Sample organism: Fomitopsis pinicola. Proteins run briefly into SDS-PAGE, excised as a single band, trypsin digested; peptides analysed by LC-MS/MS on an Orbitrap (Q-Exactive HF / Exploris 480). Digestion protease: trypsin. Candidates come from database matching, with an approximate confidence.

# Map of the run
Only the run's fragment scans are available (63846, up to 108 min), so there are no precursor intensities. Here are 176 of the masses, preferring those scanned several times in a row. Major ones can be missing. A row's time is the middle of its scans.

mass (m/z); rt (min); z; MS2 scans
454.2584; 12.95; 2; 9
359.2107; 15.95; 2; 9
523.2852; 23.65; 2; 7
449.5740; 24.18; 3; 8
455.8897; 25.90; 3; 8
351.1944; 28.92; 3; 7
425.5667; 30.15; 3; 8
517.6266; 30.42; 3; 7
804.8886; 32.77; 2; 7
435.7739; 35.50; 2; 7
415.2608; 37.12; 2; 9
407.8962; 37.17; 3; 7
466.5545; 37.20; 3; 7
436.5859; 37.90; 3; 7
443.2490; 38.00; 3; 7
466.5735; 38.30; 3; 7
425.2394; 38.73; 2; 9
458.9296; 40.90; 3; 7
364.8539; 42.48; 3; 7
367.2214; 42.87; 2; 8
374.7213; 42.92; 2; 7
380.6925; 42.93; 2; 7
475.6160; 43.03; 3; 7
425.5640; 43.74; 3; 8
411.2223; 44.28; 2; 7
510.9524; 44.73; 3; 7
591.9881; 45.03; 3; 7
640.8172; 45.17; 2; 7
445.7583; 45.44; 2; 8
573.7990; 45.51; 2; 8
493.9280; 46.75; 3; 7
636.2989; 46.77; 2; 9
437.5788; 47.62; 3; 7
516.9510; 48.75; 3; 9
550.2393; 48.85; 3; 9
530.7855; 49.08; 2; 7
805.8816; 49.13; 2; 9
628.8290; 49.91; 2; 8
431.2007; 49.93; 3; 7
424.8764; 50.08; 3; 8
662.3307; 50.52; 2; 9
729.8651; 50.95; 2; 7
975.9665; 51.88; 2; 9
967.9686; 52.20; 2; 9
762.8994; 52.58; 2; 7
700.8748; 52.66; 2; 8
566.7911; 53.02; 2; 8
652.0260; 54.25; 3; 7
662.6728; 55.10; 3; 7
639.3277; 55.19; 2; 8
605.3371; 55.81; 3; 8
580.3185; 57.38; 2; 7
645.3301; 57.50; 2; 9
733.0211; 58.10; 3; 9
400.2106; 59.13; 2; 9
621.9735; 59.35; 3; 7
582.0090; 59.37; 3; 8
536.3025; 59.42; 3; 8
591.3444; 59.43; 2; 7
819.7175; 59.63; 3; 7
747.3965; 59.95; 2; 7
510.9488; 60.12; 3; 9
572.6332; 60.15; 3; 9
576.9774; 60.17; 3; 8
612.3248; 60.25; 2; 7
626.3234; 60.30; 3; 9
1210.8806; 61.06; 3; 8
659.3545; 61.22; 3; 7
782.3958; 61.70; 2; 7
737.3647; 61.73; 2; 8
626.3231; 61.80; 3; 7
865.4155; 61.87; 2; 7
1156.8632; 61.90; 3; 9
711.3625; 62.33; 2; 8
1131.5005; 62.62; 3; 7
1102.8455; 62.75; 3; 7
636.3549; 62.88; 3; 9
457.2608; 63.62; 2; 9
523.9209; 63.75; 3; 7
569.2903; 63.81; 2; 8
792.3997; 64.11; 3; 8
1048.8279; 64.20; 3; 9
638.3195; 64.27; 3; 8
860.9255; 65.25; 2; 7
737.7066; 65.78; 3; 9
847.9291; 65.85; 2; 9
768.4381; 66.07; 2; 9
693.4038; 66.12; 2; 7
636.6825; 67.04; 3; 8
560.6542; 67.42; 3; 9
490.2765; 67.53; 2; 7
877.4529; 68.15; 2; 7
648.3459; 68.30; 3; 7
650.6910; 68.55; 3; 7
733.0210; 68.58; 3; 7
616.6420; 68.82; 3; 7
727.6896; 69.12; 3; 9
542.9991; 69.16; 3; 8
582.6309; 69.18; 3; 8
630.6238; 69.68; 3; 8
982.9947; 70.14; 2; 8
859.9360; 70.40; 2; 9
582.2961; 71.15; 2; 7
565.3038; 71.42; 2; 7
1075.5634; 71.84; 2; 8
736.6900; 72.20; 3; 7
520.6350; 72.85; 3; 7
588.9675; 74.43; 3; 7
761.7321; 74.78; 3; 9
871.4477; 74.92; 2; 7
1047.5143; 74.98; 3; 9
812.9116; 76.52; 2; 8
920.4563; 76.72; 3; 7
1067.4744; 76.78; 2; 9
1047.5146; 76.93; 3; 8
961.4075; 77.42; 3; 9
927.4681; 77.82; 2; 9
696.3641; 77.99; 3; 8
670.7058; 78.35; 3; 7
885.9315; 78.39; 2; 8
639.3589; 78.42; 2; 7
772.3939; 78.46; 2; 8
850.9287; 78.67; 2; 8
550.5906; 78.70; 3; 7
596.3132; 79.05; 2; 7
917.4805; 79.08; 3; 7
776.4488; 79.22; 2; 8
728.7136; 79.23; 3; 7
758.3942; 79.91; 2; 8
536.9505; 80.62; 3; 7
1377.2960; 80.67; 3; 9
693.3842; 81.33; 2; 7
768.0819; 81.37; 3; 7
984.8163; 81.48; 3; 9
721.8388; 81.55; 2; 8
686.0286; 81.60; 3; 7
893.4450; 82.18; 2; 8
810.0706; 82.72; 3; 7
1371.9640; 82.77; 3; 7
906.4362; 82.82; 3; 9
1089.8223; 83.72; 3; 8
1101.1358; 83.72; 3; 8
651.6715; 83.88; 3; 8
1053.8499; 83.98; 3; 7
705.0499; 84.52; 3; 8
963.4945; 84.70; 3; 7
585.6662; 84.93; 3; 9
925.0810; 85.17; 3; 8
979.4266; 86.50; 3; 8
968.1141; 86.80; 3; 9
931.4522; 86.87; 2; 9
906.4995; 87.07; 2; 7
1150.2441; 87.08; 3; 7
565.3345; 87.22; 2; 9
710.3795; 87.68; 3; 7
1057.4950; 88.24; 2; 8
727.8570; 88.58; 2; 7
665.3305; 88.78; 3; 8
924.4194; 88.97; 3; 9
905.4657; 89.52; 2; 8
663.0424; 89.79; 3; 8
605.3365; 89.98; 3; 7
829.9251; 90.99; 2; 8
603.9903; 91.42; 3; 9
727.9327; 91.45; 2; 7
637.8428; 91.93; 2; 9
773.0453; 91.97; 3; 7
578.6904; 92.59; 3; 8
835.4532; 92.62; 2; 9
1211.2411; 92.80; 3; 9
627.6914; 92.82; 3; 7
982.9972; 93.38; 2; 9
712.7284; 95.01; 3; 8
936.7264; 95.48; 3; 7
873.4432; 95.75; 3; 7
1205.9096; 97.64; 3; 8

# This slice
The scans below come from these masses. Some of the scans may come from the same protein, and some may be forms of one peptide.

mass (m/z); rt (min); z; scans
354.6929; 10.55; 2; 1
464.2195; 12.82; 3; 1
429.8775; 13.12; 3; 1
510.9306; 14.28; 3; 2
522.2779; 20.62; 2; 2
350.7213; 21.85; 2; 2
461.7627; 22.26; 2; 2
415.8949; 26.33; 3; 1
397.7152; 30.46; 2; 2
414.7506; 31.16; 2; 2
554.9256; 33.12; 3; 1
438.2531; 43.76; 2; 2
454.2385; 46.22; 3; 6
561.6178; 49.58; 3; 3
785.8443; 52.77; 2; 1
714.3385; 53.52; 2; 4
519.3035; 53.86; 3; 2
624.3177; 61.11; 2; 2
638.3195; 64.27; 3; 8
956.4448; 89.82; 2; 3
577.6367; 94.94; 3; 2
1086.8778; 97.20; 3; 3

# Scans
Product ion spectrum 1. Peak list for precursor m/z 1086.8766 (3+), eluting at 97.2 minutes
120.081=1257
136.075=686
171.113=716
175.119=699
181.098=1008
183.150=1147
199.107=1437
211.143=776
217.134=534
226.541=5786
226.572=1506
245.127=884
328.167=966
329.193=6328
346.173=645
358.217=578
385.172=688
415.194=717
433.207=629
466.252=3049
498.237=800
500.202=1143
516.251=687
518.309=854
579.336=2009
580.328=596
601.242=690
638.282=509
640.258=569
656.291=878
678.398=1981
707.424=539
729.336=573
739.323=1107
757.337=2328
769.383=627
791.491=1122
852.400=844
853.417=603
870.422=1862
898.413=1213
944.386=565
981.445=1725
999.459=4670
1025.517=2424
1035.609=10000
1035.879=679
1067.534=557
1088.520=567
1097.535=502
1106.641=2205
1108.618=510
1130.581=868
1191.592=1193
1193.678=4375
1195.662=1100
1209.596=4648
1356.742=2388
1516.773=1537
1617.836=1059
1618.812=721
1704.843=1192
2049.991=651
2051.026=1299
Peak labels: y1 +R (175.119) | y3 +PG (329.193) | y4 +H (466.252) | y5 +L (579.336) | y6 +V (678.398) | y7 +I (791.491) | y9 +PF (1035.609) | y9^2+ (518.309) | y10 +A (1106.641) | y11 +S (1193.678) | y12 +Y (1356.742) | y13 +C[Carbamidomethyl] (1516.773) | y14 +T (1617.836) | y15 +S (1704.843) | y18 +PTF (2049.991) | y18^2+ (1025.517) | y20^2+ +PI (1130.581) | b2 +TP (199.107) | b6 (601.242) | b8 +GV (757.337) | b9 +L (870.422) | b10 +E (999.459) | b12 +PI (1209.596) | b2-18 (181.098) | b7-18 (640.258) | b8-18 (739.323) | b9-18 (852.400) | b10-18 (981.445) | b12-18 (1191.592) | a2 (171.113) | a8 (729.336) | PI-28 internal (183.150) | PI internal (211.143) | PF-28 internal (217.134) | PF internal (245.127) | PTF-18 internal (328.167) | PTF internal (346.173) | PGTE internal (385.172) | PTFS internal (433.207) | PGTED internal (500.202) | PFIVLH internal (707.424) | immonium F (120.081) | immonium Y (136.075)
Sequences that fit:
#1 TPGTEDGVLEPIPTFSTC[Carbamidomethyl]YSAPFIVLHPGR [confident]
Protein: Phosphoenolpyruvate carboxykinase (ATP) (FOMPIDRAFT_1117902, S8EDA9, Fomitopsis schrenkii)

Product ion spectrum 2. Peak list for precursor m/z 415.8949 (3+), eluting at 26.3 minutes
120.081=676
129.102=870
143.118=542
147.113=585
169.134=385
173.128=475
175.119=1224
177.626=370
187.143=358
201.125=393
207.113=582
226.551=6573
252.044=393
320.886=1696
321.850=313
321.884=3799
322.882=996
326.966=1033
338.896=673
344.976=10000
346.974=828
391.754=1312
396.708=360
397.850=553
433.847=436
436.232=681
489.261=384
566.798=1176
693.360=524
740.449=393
Peak labels: y1 +R (175.119) | y3 +NF (436.232) | y6 +GTV (693.360) | y10^2+ (566.798) | a2 (201.125) | immonium F (120.081)
Sequences that fit:
#1 IDRPAGTVNFR [fairly confident]
Protein: PCI domain-containing protein (FOMPIDRAFT_1114494, S8EG15, Fomitopsis schrenkii)

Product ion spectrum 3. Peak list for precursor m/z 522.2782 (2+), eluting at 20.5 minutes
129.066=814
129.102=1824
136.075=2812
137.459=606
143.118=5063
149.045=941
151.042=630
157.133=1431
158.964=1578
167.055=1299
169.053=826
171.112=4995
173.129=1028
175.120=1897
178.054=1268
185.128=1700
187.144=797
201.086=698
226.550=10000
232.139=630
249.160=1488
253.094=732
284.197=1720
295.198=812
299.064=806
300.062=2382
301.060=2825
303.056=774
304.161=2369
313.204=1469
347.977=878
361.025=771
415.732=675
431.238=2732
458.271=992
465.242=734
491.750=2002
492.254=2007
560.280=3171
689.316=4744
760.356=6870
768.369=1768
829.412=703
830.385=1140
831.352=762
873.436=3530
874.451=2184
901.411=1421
Peak labels: y1 +R (175.120) | y2 +G (232.139) | y5 +GAA (431.238) | y6 +E (560.280) | y7 +E (689.316) | y8 +A (760.356) | y9 +L (873.436) | b2 +AV (171.112) | b3 +L (284.197) | a2 (143.118)
Sequences that fit:
#1 AVLAEEGAAGR [confident]
Protein: S-methyl-5'-thioadenosine phosphorylase (FOMPIDRAFT_1163698, S8E3Q6, Fomitopsis schrenkii)

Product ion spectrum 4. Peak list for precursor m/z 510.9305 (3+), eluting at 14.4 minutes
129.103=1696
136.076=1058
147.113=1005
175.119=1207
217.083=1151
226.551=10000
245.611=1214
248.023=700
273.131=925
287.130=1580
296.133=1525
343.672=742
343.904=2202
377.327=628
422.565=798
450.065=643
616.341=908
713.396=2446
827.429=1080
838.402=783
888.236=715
Peak labels: y1 +R (175.119) | y6 (616.341) | y7 +P (713.396) | y8 +N (827.429) | b3 +HGT (296.133) | b5^2+ +GH (245.611) | b6-18^2+ (287.130) | b7-18^2+ (343.672)
Sequences that fit:
#1 HGTGHTINPSAVPSR [fairly confident]
Protein: S-methyl-5'-thioadenosine phosphorylase (FOMPIDRAFT_1163698, S8E3Q6, Fomitopsis schrenkii)

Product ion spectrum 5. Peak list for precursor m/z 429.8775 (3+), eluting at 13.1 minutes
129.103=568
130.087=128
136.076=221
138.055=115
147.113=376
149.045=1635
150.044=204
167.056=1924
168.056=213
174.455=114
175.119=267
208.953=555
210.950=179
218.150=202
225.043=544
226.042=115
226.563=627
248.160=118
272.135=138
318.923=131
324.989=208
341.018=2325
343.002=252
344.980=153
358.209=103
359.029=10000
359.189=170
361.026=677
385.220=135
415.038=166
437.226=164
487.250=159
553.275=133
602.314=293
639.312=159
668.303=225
Peak labels: y1 +K (147.113) | y2 +T (248.160) | y5 +PEQ (602.314) | y7^2+ +RD (437.226) | y1-18 (129.103) | y1-17 (130.087) | y3-18 (358.209) | y3-17 (359.189) | y4-18 (487.250) | b5-18 (553.275) | b6-18 (668.303)
Sequences that fit:
#1 EGDLRDPEQTK [fairly confident]
Protein: GDP-L-fucose synthase (FOMPIDRAFT_1122425, S8E779, Fomitopsis schrenkii)

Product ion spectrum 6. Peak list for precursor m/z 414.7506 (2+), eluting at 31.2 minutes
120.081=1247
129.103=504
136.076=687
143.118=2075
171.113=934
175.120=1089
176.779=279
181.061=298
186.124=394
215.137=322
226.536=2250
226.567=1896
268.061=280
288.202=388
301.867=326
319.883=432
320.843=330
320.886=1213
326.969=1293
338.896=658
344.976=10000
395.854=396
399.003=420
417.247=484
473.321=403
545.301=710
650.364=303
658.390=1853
Peak labels: y1 +R (175.120) | y2 +L (288.202) | y3 +E (417.247) | y4 +Q (545.301) | y5 +L (658.390) | b2 +AV (171.113) | a2 (143.118)
Sequences that fit:
#1 AVLQELR [confident]
Protein: FAD dependent oxidoreductase domain-containing protein (FOMPIDRAFT_1143829, S8EC61, Fomitopsis schrenkii)

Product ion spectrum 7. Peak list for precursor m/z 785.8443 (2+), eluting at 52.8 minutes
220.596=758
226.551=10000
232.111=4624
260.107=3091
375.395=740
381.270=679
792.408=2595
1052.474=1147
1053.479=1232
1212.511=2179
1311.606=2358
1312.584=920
Peak labels: y7 (792.408) | y9 +ME (1052.474) | y10 +C[Carbamidomethyl] (1212.511) | y11 +V (1311.606) | b2 +C[Carbamidomethyl]V (260.107) | a2 (232.111) | y9 M+1 (1053.479)
Sequences that fit:
#1 C[Carbamidomethyl]VVC[Carbamidomethyl]MEGPQFSTR [fairly confident]
Protein: S-methyl-5'-thioadenosine phosphorylase (FOMPIDRAFT_1163698, S8E3Q6, Fomitopsis schrenkii)

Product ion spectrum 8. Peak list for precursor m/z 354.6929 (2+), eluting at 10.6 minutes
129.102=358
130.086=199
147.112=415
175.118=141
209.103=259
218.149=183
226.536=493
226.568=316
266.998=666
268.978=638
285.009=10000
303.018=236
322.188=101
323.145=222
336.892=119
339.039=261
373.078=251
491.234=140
Peak labels: y1 +K (147.112) | y2 +A (218.149) | b2 +HA (209.103) | b3 +N (323.145) | b5 +PA (491.234) | y1-18 (129.102) | y1-17 (130.086)
Sequences that fit:
#1 HANPAAK [fairly confident]
Protein: Orotidine 5'-phosphate decarboxylase (FOMPIDRAFT_1115206, S8FR75, Fomitopsis schrenkii)

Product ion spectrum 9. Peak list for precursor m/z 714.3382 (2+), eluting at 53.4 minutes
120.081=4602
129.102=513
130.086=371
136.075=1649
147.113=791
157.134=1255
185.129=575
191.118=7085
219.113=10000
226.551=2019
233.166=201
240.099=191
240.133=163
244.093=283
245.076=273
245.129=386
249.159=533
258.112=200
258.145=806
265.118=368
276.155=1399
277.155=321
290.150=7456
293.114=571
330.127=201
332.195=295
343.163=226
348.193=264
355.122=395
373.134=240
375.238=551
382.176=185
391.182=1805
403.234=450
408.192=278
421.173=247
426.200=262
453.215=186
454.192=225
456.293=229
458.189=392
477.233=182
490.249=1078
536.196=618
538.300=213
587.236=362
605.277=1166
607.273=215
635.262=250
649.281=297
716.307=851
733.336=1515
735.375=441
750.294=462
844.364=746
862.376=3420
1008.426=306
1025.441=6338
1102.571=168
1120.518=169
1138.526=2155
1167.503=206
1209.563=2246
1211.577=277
Peak labels: y1 +K (147.113) | y2 +E (276.155) | y3 +D (391.182) | y4 +V (490.249) | y5 +D (605.277) | y6 +Q (733.336) | y7 +E (862.376) | y8 +Y (1025.441) | y9 +L (1138.526) | y10 +A (1209.563) | b2 +AF (219.113) | b3 +A (290.150) | b4 +L (403.234) | y1-18 (129.102) | y1-17 (130.086) | y2-18 (258.145) | y6-17 (716.307) | y7-18 (844.364) | y9-18 (1120.518) | a2 (191.118) | a4 (375.238) | AL-28 internal (157.134) | AL internal (185.129) | QD internal (244.093) | DE internal (245.076) | LY-28 internal (249.159) | YE-28 internal (265.118) | LY internal (277.155) | YE internal (293.114) | DVD internal (330.127) | FAL internal (332.195) | QDV internal (343.163) | ALY internal (348.193) | EQD-18 internal (355.122) | EQD internal (373.134) | YEQ internal (421.173) | QDVD internal (458.189) | ALYE internal (477.233) | YEQD internal (536.196) | immonium F (120.081) | immonium Y (136.075)
Sequences that fit:
#1 AFALYEQDVDEK [confident]
Protein: Phosphoenolpyruvate carboxykinase (ATP) (FOMPIDRAFT_1117902, S8EDA9, Fomitopsis schrenkii)

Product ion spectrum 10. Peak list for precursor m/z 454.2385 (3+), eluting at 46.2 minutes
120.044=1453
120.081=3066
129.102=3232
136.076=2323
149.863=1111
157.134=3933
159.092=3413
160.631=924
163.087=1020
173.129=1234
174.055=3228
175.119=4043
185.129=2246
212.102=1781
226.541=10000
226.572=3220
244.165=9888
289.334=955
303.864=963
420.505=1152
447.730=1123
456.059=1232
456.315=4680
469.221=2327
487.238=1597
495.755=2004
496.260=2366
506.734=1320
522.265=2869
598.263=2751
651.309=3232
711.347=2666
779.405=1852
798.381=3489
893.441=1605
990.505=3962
Peak labels: y1 +R (175.119) | y4 +AFE (522.265) | y5 +E (651.309) | y6 +K (779.405) | y7 +N (893.441) | y8 +P (990.505) | y8^2+ (495.755) | b2 +LA (185.129) | y8-17^2+ (487.238) | a2 (157.134) | AWPN internal (469.221) | immonium F (120.081) | immonium W (159.092) | y8^2+ M+1 (496.260)
Sequences that fit:
#1 LAWPNKEAFER [confident]
Protein: Phosphoenolpyruvate carboxykinase (ATP) (FOMPIDRAFT_1117902, S8EDA9, Fomitopsis schrenkii)

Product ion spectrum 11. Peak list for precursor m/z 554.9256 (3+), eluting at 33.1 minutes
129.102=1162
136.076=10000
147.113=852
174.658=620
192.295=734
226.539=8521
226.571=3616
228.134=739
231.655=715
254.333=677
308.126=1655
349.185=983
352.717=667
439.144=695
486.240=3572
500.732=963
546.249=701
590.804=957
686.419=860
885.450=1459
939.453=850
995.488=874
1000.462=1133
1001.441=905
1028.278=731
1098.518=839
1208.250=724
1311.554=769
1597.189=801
Peak labels: y3 +SSR (349.185) | y4 +H (486.240) | y8 (885.450) | y9 +D (1000.462) | y9^2+ (500.732) | b3 +SGY (308.126) | IN internal (228.134) | immonium Y (136.076)
Sequences that fit:
#1 SGYINQDGGWVHSSR [fairly confident]
Protein: FAD dependent oxidoreductase domain-containing protein (FOMPIDRAFT_1143829, S8EC61, Fomitopsis schrenkii)

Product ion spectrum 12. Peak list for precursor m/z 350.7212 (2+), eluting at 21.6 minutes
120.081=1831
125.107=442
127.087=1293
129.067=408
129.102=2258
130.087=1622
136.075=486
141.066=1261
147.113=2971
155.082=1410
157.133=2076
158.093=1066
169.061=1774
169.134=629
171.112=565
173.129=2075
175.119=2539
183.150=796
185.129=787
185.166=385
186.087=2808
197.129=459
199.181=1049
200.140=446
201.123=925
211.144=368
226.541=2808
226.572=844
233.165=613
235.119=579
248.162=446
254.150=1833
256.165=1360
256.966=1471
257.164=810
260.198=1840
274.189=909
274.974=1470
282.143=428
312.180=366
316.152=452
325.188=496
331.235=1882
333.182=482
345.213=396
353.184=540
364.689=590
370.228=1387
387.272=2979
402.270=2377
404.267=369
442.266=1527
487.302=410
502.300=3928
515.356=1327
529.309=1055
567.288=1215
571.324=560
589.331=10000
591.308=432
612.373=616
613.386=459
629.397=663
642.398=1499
Peak labels: y1 +K (147.113) | y2 +L (260.198) | y3 +A (331.235) | y4 +A (402.270) | y5 +I (515.356) | y6 +N (629.397) | b2 +AN (186.087) | y1-18 (129.102) | y1-17 (130.087) | y6-17 (612.373) | b2-17 (169.061) | b3-17 (282.143) | b4-17 (353.184) | a2 (158.093) | IAA internal (256.165)
Sequences that fit:
#1 ANIAALK [fairly confident]
Protein: S-methyl-5'-thioadenosine phosphorylase (FOMPIDRAFT_1163698, S8E3Q6, Fomitopsis schrenkii)

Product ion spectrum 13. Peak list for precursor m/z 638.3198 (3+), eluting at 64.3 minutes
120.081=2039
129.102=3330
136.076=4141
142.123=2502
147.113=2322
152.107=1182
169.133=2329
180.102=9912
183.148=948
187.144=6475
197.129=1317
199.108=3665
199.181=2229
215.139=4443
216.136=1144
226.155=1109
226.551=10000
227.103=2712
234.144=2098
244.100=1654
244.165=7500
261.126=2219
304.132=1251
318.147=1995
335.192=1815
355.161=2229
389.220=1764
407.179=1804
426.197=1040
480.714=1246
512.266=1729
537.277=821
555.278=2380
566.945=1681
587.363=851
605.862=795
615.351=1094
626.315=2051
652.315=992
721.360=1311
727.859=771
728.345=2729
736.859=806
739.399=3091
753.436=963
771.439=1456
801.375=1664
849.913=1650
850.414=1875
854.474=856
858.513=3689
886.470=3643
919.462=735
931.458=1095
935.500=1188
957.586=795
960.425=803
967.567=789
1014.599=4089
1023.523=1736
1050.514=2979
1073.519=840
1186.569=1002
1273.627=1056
Peak labels: y1 +K (147.113) | y2 +S (234.144) | y3 +T (335.192) | y5 +GY (555.278) | y6 +A (626.315) | y7 +L (739.399) | y8 +F (886.470) | y9 +H (1023.523) | y9^2+ (512.266) | y10 +Y (1186.569) | y11 +S (1273.627) | y13^2+ +QA (736.859) | y14^2+ +E (801.375) | y15^2+ +P (849.913) | y15^3+ (566.945) | b2 +LT (215.139) | y1-18 (129.102) | y2-18 (216.136) | y5-18 (537.277) | y13-18^2+ (727.859) | y13-17^2+ (728.345) | b2-18 (197.129) | a2 (187.144) | PEQ internal (355.161) | FLAG internal (389.220) | PEQA internal (426.197) | immonium F (120.081) | immonium Y (136.076) | y15^2+ M+1 (850.414)
Sequences that fit:
#1 LTPEQASYHFLAGYTSK [confident]
Protein: Phosphoenolpyruvate carboxykinase (ATP) (FOMPIDRAFT_1117902, S8EDA9, Fomitopsis schrenkii)

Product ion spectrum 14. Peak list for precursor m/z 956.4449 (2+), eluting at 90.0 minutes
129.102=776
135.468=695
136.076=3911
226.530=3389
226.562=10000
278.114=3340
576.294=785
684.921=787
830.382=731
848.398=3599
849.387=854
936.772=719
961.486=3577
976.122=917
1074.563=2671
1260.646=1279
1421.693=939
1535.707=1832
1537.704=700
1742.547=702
Peak labels: y5 (576.294) | y8 +NTG (848.398) | y9 +I (961.486) | y10 +L (1074.563) | y11 +W (1260.646) | y13 +DC[Carbamidomethyl] (1535.707) | b2 +YN (278.114) | y8-18 (830.382) | immonium Y (136.076)
Sequences that fit:
#1 YNVDC[Carbamidomethyl]WLINTGWTGGR [fairly confident]
Protein: Phosphoenolpyruvate carboxykinase (ATP) (FOMPIDRAFT_1117902, S8EDA9, Fomitopsis schrenkii)

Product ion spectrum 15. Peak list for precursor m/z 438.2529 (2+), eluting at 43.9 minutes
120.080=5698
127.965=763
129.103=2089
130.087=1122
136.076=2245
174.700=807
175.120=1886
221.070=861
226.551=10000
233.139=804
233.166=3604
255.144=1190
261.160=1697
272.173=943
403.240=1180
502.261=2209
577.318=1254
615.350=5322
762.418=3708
Peak labels: y1 +R (175.120) | y2 +P (272.173) | y4 +ET (502.261) | y5 +L (615.350) | y6 +F (762.418) | b2 +IF (261.160) | y2-17 (255.144) | a2 (233.166) | immonium F (120.080)
Sequences that fit:
#1 IFLETPR [confident]
Protein: PCI domain-containing protein (FOMPIDRAFT_1114494, S8EG15, Fomitopsis schrenkii)

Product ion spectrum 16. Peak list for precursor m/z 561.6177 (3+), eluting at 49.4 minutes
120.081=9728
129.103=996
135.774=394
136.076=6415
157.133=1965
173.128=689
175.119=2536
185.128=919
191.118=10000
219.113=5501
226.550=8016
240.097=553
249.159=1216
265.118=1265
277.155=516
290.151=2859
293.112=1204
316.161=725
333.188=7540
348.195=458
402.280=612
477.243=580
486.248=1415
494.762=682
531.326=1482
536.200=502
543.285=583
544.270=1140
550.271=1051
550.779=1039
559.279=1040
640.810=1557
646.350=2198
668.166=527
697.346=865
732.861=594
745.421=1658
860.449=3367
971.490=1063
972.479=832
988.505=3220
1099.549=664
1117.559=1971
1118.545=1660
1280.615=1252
Compared with scan 9, the neutral mass is about 255.17 Da heavier. Shared peaks include scan 9's b2 and b3. Shifted by that mass: that scan's y1 to 402.280 (y3 here), y2 to 531.326 (y4 here), y3 to 646.350 (y5 here), y4 to 745.421 (y6 here), y5 to 860.449 (y7 here).
Peak labels: y1 +R (175.119) | y3 +KV (402.280) | y4 +E (531.326) | y5 +D (646.350) | y6 +V (745.421) | y7 +D (860.449) | y8 +Q (988.505) | y8^2+ (494.762) | y9 +E (1117.559) | y9^2+ (559.279) | y10 +Y (1280.615) | y10^2+ (640.810) | y11^2+ +L (697.346) | b2 +AF (219.113) | b3 +A (290.151) | y8-17 (971.490) | y8-17^2+ (486.248) | y9-18 (1099.549) | y9-18^2+ (550.271) | a2 (191.118) | AL-28 internal (157.133) | AL internal (185.128) | LY-28 internal (249.159) | YE-28 internal (265.118) | LY internal (277.155) | YE internal (293.112) | ALY internal (348.195) | YEQD internal (536.200) | immonium F (120.081) | immonium Y (136.076)
Sequences that fit:
#1 AFALYEQDVDEKVR [confident]
Protein: Phosphoenolpyruvate carboxykinase (ATP) (FOMPIDRAFT_1117902, S8EDA9, Fomitopsis schrenkii)

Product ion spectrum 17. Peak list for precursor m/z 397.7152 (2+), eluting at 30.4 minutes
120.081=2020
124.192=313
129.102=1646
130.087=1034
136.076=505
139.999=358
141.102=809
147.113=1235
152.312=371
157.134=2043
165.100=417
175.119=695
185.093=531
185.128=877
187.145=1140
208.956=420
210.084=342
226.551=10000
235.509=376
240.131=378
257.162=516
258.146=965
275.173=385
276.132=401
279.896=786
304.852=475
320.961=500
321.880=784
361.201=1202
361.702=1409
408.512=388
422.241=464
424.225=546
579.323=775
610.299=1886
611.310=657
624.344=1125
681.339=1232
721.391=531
Peak labels: y1 +K (147.113) | y2 +Q (275.173) | y3 +F (422.241) | y5 +GM (610.299) | y6 +A (681.339) | b2 +LA (185.128) | y1-18 (129.102) | y1-17 (130.087) | y2-18 (257.162) | y2-17 (258.146) | a2 (157.134) | immonium F (120.081)
Sequences that fit:
#1 LAGMFQK [confident]
Protein: Phosphoenolpyruvate carboxykinase (ATP) (FOMPIDRAFT_1117902, S8EDA9, Fomitopsis schrenkii)

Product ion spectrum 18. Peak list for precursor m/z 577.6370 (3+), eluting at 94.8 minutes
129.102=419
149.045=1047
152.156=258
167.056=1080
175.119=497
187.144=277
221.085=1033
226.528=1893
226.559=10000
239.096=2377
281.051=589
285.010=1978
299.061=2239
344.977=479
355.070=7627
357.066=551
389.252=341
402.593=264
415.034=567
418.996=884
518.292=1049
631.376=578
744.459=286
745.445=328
Peak labels: y1 +R (175.119) | y3 +TL (389.252) | y4 +E (518.292) | y5 +I (631.376) | y6 +L (744.459)
Sequences that fit:
#1 EGDEKWLELIETLR [fairly confident]
Protein: PCI domain-containing protein (FOMPIDRAFT_1114494, S8EG15, Fomitopsis schrenkii)

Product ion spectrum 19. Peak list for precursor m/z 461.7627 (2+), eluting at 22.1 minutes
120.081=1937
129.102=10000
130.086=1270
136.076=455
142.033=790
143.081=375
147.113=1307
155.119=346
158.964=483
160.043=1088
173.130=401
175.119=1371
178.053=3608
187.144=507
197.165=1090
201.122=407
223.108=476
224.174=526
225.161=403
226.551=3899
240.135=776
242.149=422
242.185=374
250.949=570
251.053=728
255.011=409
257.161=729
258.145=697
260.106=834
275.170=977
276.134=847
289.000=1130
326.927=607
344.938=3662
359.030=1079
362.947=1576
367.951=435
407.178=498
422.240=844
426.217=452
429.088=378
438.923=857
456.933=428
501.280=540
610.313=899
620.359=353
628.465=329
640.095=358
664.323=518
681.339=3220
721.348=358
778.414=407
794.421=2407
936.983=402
Against scan 17, this peptide measures about 128.10 Da heavier. Recurring here: scan 17's y1, y2, y3, y5 and y6.
Peak labels: y1 +K (147.113) | y2 +Q (275.170) | y3 +F (422.240) | y5 +GM (610.313) | y6 +A (681.339) | y7 +L (794.421) | b2 +KL (242.185) | b5 +AGM (501.280) | y1-18 (129.102) | y1-17 (130.086) | y2-18 (257.161) | y2-17 (258.145) | y6-17 (664.323) | b2-18 (224.174) | b2-17 (225.161) | LAG internal (242.149) | AGM internal (260.106) | immonium F (120.081)
Sequences that fit:
#1 KLAGMFQK [confident]
Protein: Phosphoenolpyruvate carboxykinase (ATP) (FOMPIDRAFT_1117902, S8EDA9, Fomitopsis schrenkii)

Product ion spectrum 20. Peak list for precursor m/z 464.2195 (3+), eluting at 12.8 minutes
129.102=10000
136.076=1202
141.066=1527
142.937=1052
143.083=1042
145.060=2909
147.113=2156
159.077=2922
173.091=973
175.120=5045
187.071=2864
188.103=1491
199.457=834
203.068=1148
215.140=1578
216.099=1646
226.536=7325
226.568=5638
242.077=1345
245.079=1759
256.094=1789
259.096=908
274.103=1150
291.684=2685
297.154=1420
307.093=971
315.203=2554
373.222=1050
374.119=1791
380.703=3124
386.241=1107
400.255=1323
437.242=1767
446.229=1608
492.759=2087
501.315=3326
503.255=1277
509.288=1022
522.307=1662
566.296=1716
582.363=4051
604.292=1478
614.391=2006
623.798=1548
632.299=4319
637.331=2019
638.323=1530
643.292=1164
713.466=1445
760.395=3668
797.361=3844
Peak labels: y1 +R (175.120) | y3^2+ +AE (188.103) | y4 +Q (503.255) | y5 +E (632.299) | y6 +K (760.395) | y6^2+ (380.703) | y7^2+ +I (437.242) | y10^2+ +DEE (623.798) | b2 +GS (145.060) | y8-18^2+ (492.759) | b3-18 (242.077) | DEE internal (374.119)
Sequences that fit:
#1 GSDEEIKEQAER [confident]
Protein: Orotidine 5'-phosphate decarboxylase (FOMPIDRAFT_1115206, S8FR75, Fomitopsis schrenkii)

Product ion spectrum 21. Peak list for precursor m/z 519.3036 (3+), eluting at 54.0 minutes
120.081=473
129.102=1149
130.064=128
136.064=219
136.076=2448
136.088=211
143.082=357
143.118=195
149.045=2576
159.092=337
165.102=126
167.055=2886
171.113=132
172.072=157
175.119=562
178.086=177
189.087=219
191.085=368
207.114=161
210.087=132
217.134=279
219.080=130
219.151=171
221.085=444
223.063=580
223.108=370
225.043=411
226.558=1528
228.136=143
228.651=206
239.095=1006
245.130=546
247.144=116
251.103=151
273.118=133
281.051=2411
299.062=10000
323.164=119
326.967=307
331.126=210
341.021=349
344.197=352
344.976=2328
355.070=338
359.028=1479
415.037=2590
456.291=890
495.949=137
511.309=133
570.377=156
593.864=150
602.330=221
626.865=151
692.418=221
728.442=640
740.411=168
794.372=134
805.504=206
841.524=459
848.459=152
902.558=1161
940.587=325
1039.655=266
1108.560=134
Peak labels: y1 +R (175.119) | y5 (570.377) | y7 +GT (728.442) | y8 +L (841.524) | y9 +V (940.587) | y10 +V (1039.655) | y11^2+ +F (593.864) | b2 +NG (172.072) | b3 +T (273.118) | immonium F (120.081)
Sequences that fit:
#1 NGTPFVVLGTGKPLR [fairly confident]
Protein: GDP-L-fucose synthase (FOMPIDRAFT_1122425, S8E779, Fomitopsis schrenkii)

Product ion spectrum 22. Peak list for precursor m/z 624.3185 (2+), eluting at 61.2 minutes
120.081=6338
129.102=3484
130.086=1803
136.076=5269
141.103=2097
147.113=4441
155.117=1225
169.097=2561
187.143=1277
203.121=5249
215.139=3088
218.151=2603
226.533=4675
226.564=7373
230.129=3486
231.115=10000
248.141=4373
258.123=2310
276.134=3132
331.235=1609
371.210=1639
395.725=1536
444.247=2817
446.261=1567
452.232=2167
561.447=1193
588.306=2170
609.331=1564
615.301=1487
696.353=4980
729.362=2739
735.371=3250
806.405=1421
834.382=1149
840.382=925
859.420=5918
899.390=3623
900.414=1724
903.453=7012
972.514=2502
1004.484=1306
Peak labels: y1 +K (147.113) | y2 +A (218.151) | y3 +L (331.235) | y4 +D (446.261) | y5 +Y (609.331) | y6 +S (696.353) | y7 +Y (859.420) | y8 +I (972.514) | b2 +QF (276.134) | y1-18 (129.102) | y1-17 (130.086) | b2-18 (258.123) | b3-18 (371.210) | b7-18 (899.390) | a2 (248.141) | immonium F (120.081) | immonium Y (136.076)
Sequences that fit:
#1 QFIYSYDLAK [confident]
Protein: GDP-L-fucose synthase (FOMPIDRAFT_1122425, S8E779, Fomitopsis schrenkii)

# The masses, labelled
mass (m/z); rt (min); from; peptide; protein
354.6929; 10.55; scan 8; HANPAAK; Orotidine 5'-phosphate decarboxylase (S8FR75)
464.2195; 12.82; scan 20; GSDEEIKEQAER; Orotidine 5'-phosphate decarboxylase (S8FR75)
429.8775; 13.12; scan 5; EGDLRDPEQTK; GDP-L-fucose synthase (S8E779)
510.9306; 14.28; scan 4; HGTGHTINPSAVPSR; S-methyl-5'-thioadenosine phosphorylase (S8E3Q6)
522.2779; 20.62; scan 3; AVLAEEGAAGR; S-methyl-5'-thioadenosine phosphorylase (S8E3Q6)
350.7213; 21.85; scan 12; ANIAALK; S-methyl-5'-thioadenosine phosphorylase (S8E3Q6)
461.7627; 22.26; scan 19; KLAGMFQK; Phosphoenolpyruvate carboxykinase (ATP) (S8EDA9)
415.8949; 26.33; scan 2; IDRPAGTVNFR; PCI domain-containing protein (S8EG15)
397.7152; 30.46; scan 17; LAGMFQK; Phosphoenolpyruvate carboxykinase (ATP) (S8EDA9)
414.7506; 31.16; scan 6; AVLQELR; FAD dependent oxidoreductase domain-containing protein (S8EC61)
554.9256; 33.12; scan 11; SGYINQDGGWVHSSR; FAD dependent oxidoreductase domain-containing protein (S8EC61)
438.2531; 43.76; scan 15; IFLETPR; PCI domain-containing protein (S8EG15)
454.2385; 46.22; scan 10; LAWPNKEAFER; Phosphoenolpyruvate carboxykinase (ATP) (S8EDA9)
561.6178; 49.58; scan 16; AFALYEQDVDEKVR; Phosphoenolpyruvate carboxykinase (ATP) (S8EDA9)
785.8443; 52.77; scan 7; C[Carbamidomethyl]VVC[Carbamidomethyl]MEGPQFSTR; S-methyl-5'-thioadenosine phosphorylase (S8E3Q6)
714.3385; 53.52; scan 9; AFALYEQDVDEK; Phosphoenolpyruvate carboxykinase (ATP) (S8EDA9)
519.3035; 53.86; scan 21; NGTPFVVLGTGKPLR; GDP-L-fucose synthase (S8E779)
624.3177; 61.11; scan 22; QFIYSYDLAK; GDP-L-fucose synthase (S8E779)
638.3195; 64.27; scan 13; LTPEQASYHFLAGYTSK; Phosphoenolpyruvate carboxykinase (ATP) (S8EDA9)
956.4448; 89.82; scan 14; YNVDC[Carbamidomethyl]WLINTGWTGGR; Phosphoenolpyruvate carboxykinase (ATP) (S8EDA9)
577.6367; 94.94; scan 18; EGDEKWLELIETLR; PCI domain-containing protein (S8EG15)
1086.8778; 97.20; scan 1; TPGTEDGVLEPIPTFSTC[Carbamidomethyl]YSAPFIVLHPGR; Phosphoenolpyruvate carboxykinase (ATP) (S8EDA9)

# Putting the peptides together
- Scans 1, 9, 10, 13, 14, 16, 17 and 19: 8 peptides of Phosphoenolpyruvate carboxykinase (ATP) (FOMPIDRAFT_1117902, S8EDA9, Fomitopsis schrenkii). These scans cover residues 392-438, 450-465, 520-530 and 534-555 of its 562 residues.
- Scans 2, 15 and 18: 3 peptides of PCI domain-containing protein (FOMPIDRAFT_1114494, S8EG15, Fomitopsis schrenkii). These scans cover residues 110-123, 130-136 and 432-442 of its 485 residues.
- Scans 3, 4, 7 and 12: 4 peptides of S-methyl-5'-thioadenosine phosphorylase (FOMPIDRAFT_1163698, S8E3Q6, Fomitopsis schrenkii). These scans cover residues 60-81, 154-164 and 174-186 of its 321 residues.
- Scans 5, 21 and 22: 3 peptides of GDP-L-fucose synthase (FOMPIDRAFT_1122425, S8E779, Fomitopsis schrenkii). These scans cover residues 47-57 and 203-227 of its 332 residues.
- Scans 6 and 11: 2 peptides of FAD dependent oxidoreductase domain-containing protein (FOMPIDRAFT_1143829, S8EC61, Fomitopsis schrenkii). These scans cover residues 139-153 and 314-320 of its 429 residues.
- Scans 8 and 20: 2 peptides of Orotidine 5'-phosphate decarboxylase (FOMPIDRAFT_1115206, S8FR75, Fomitopsis schrenkii). These scans cover residues 16-22 and 247-258 of its 273 residues.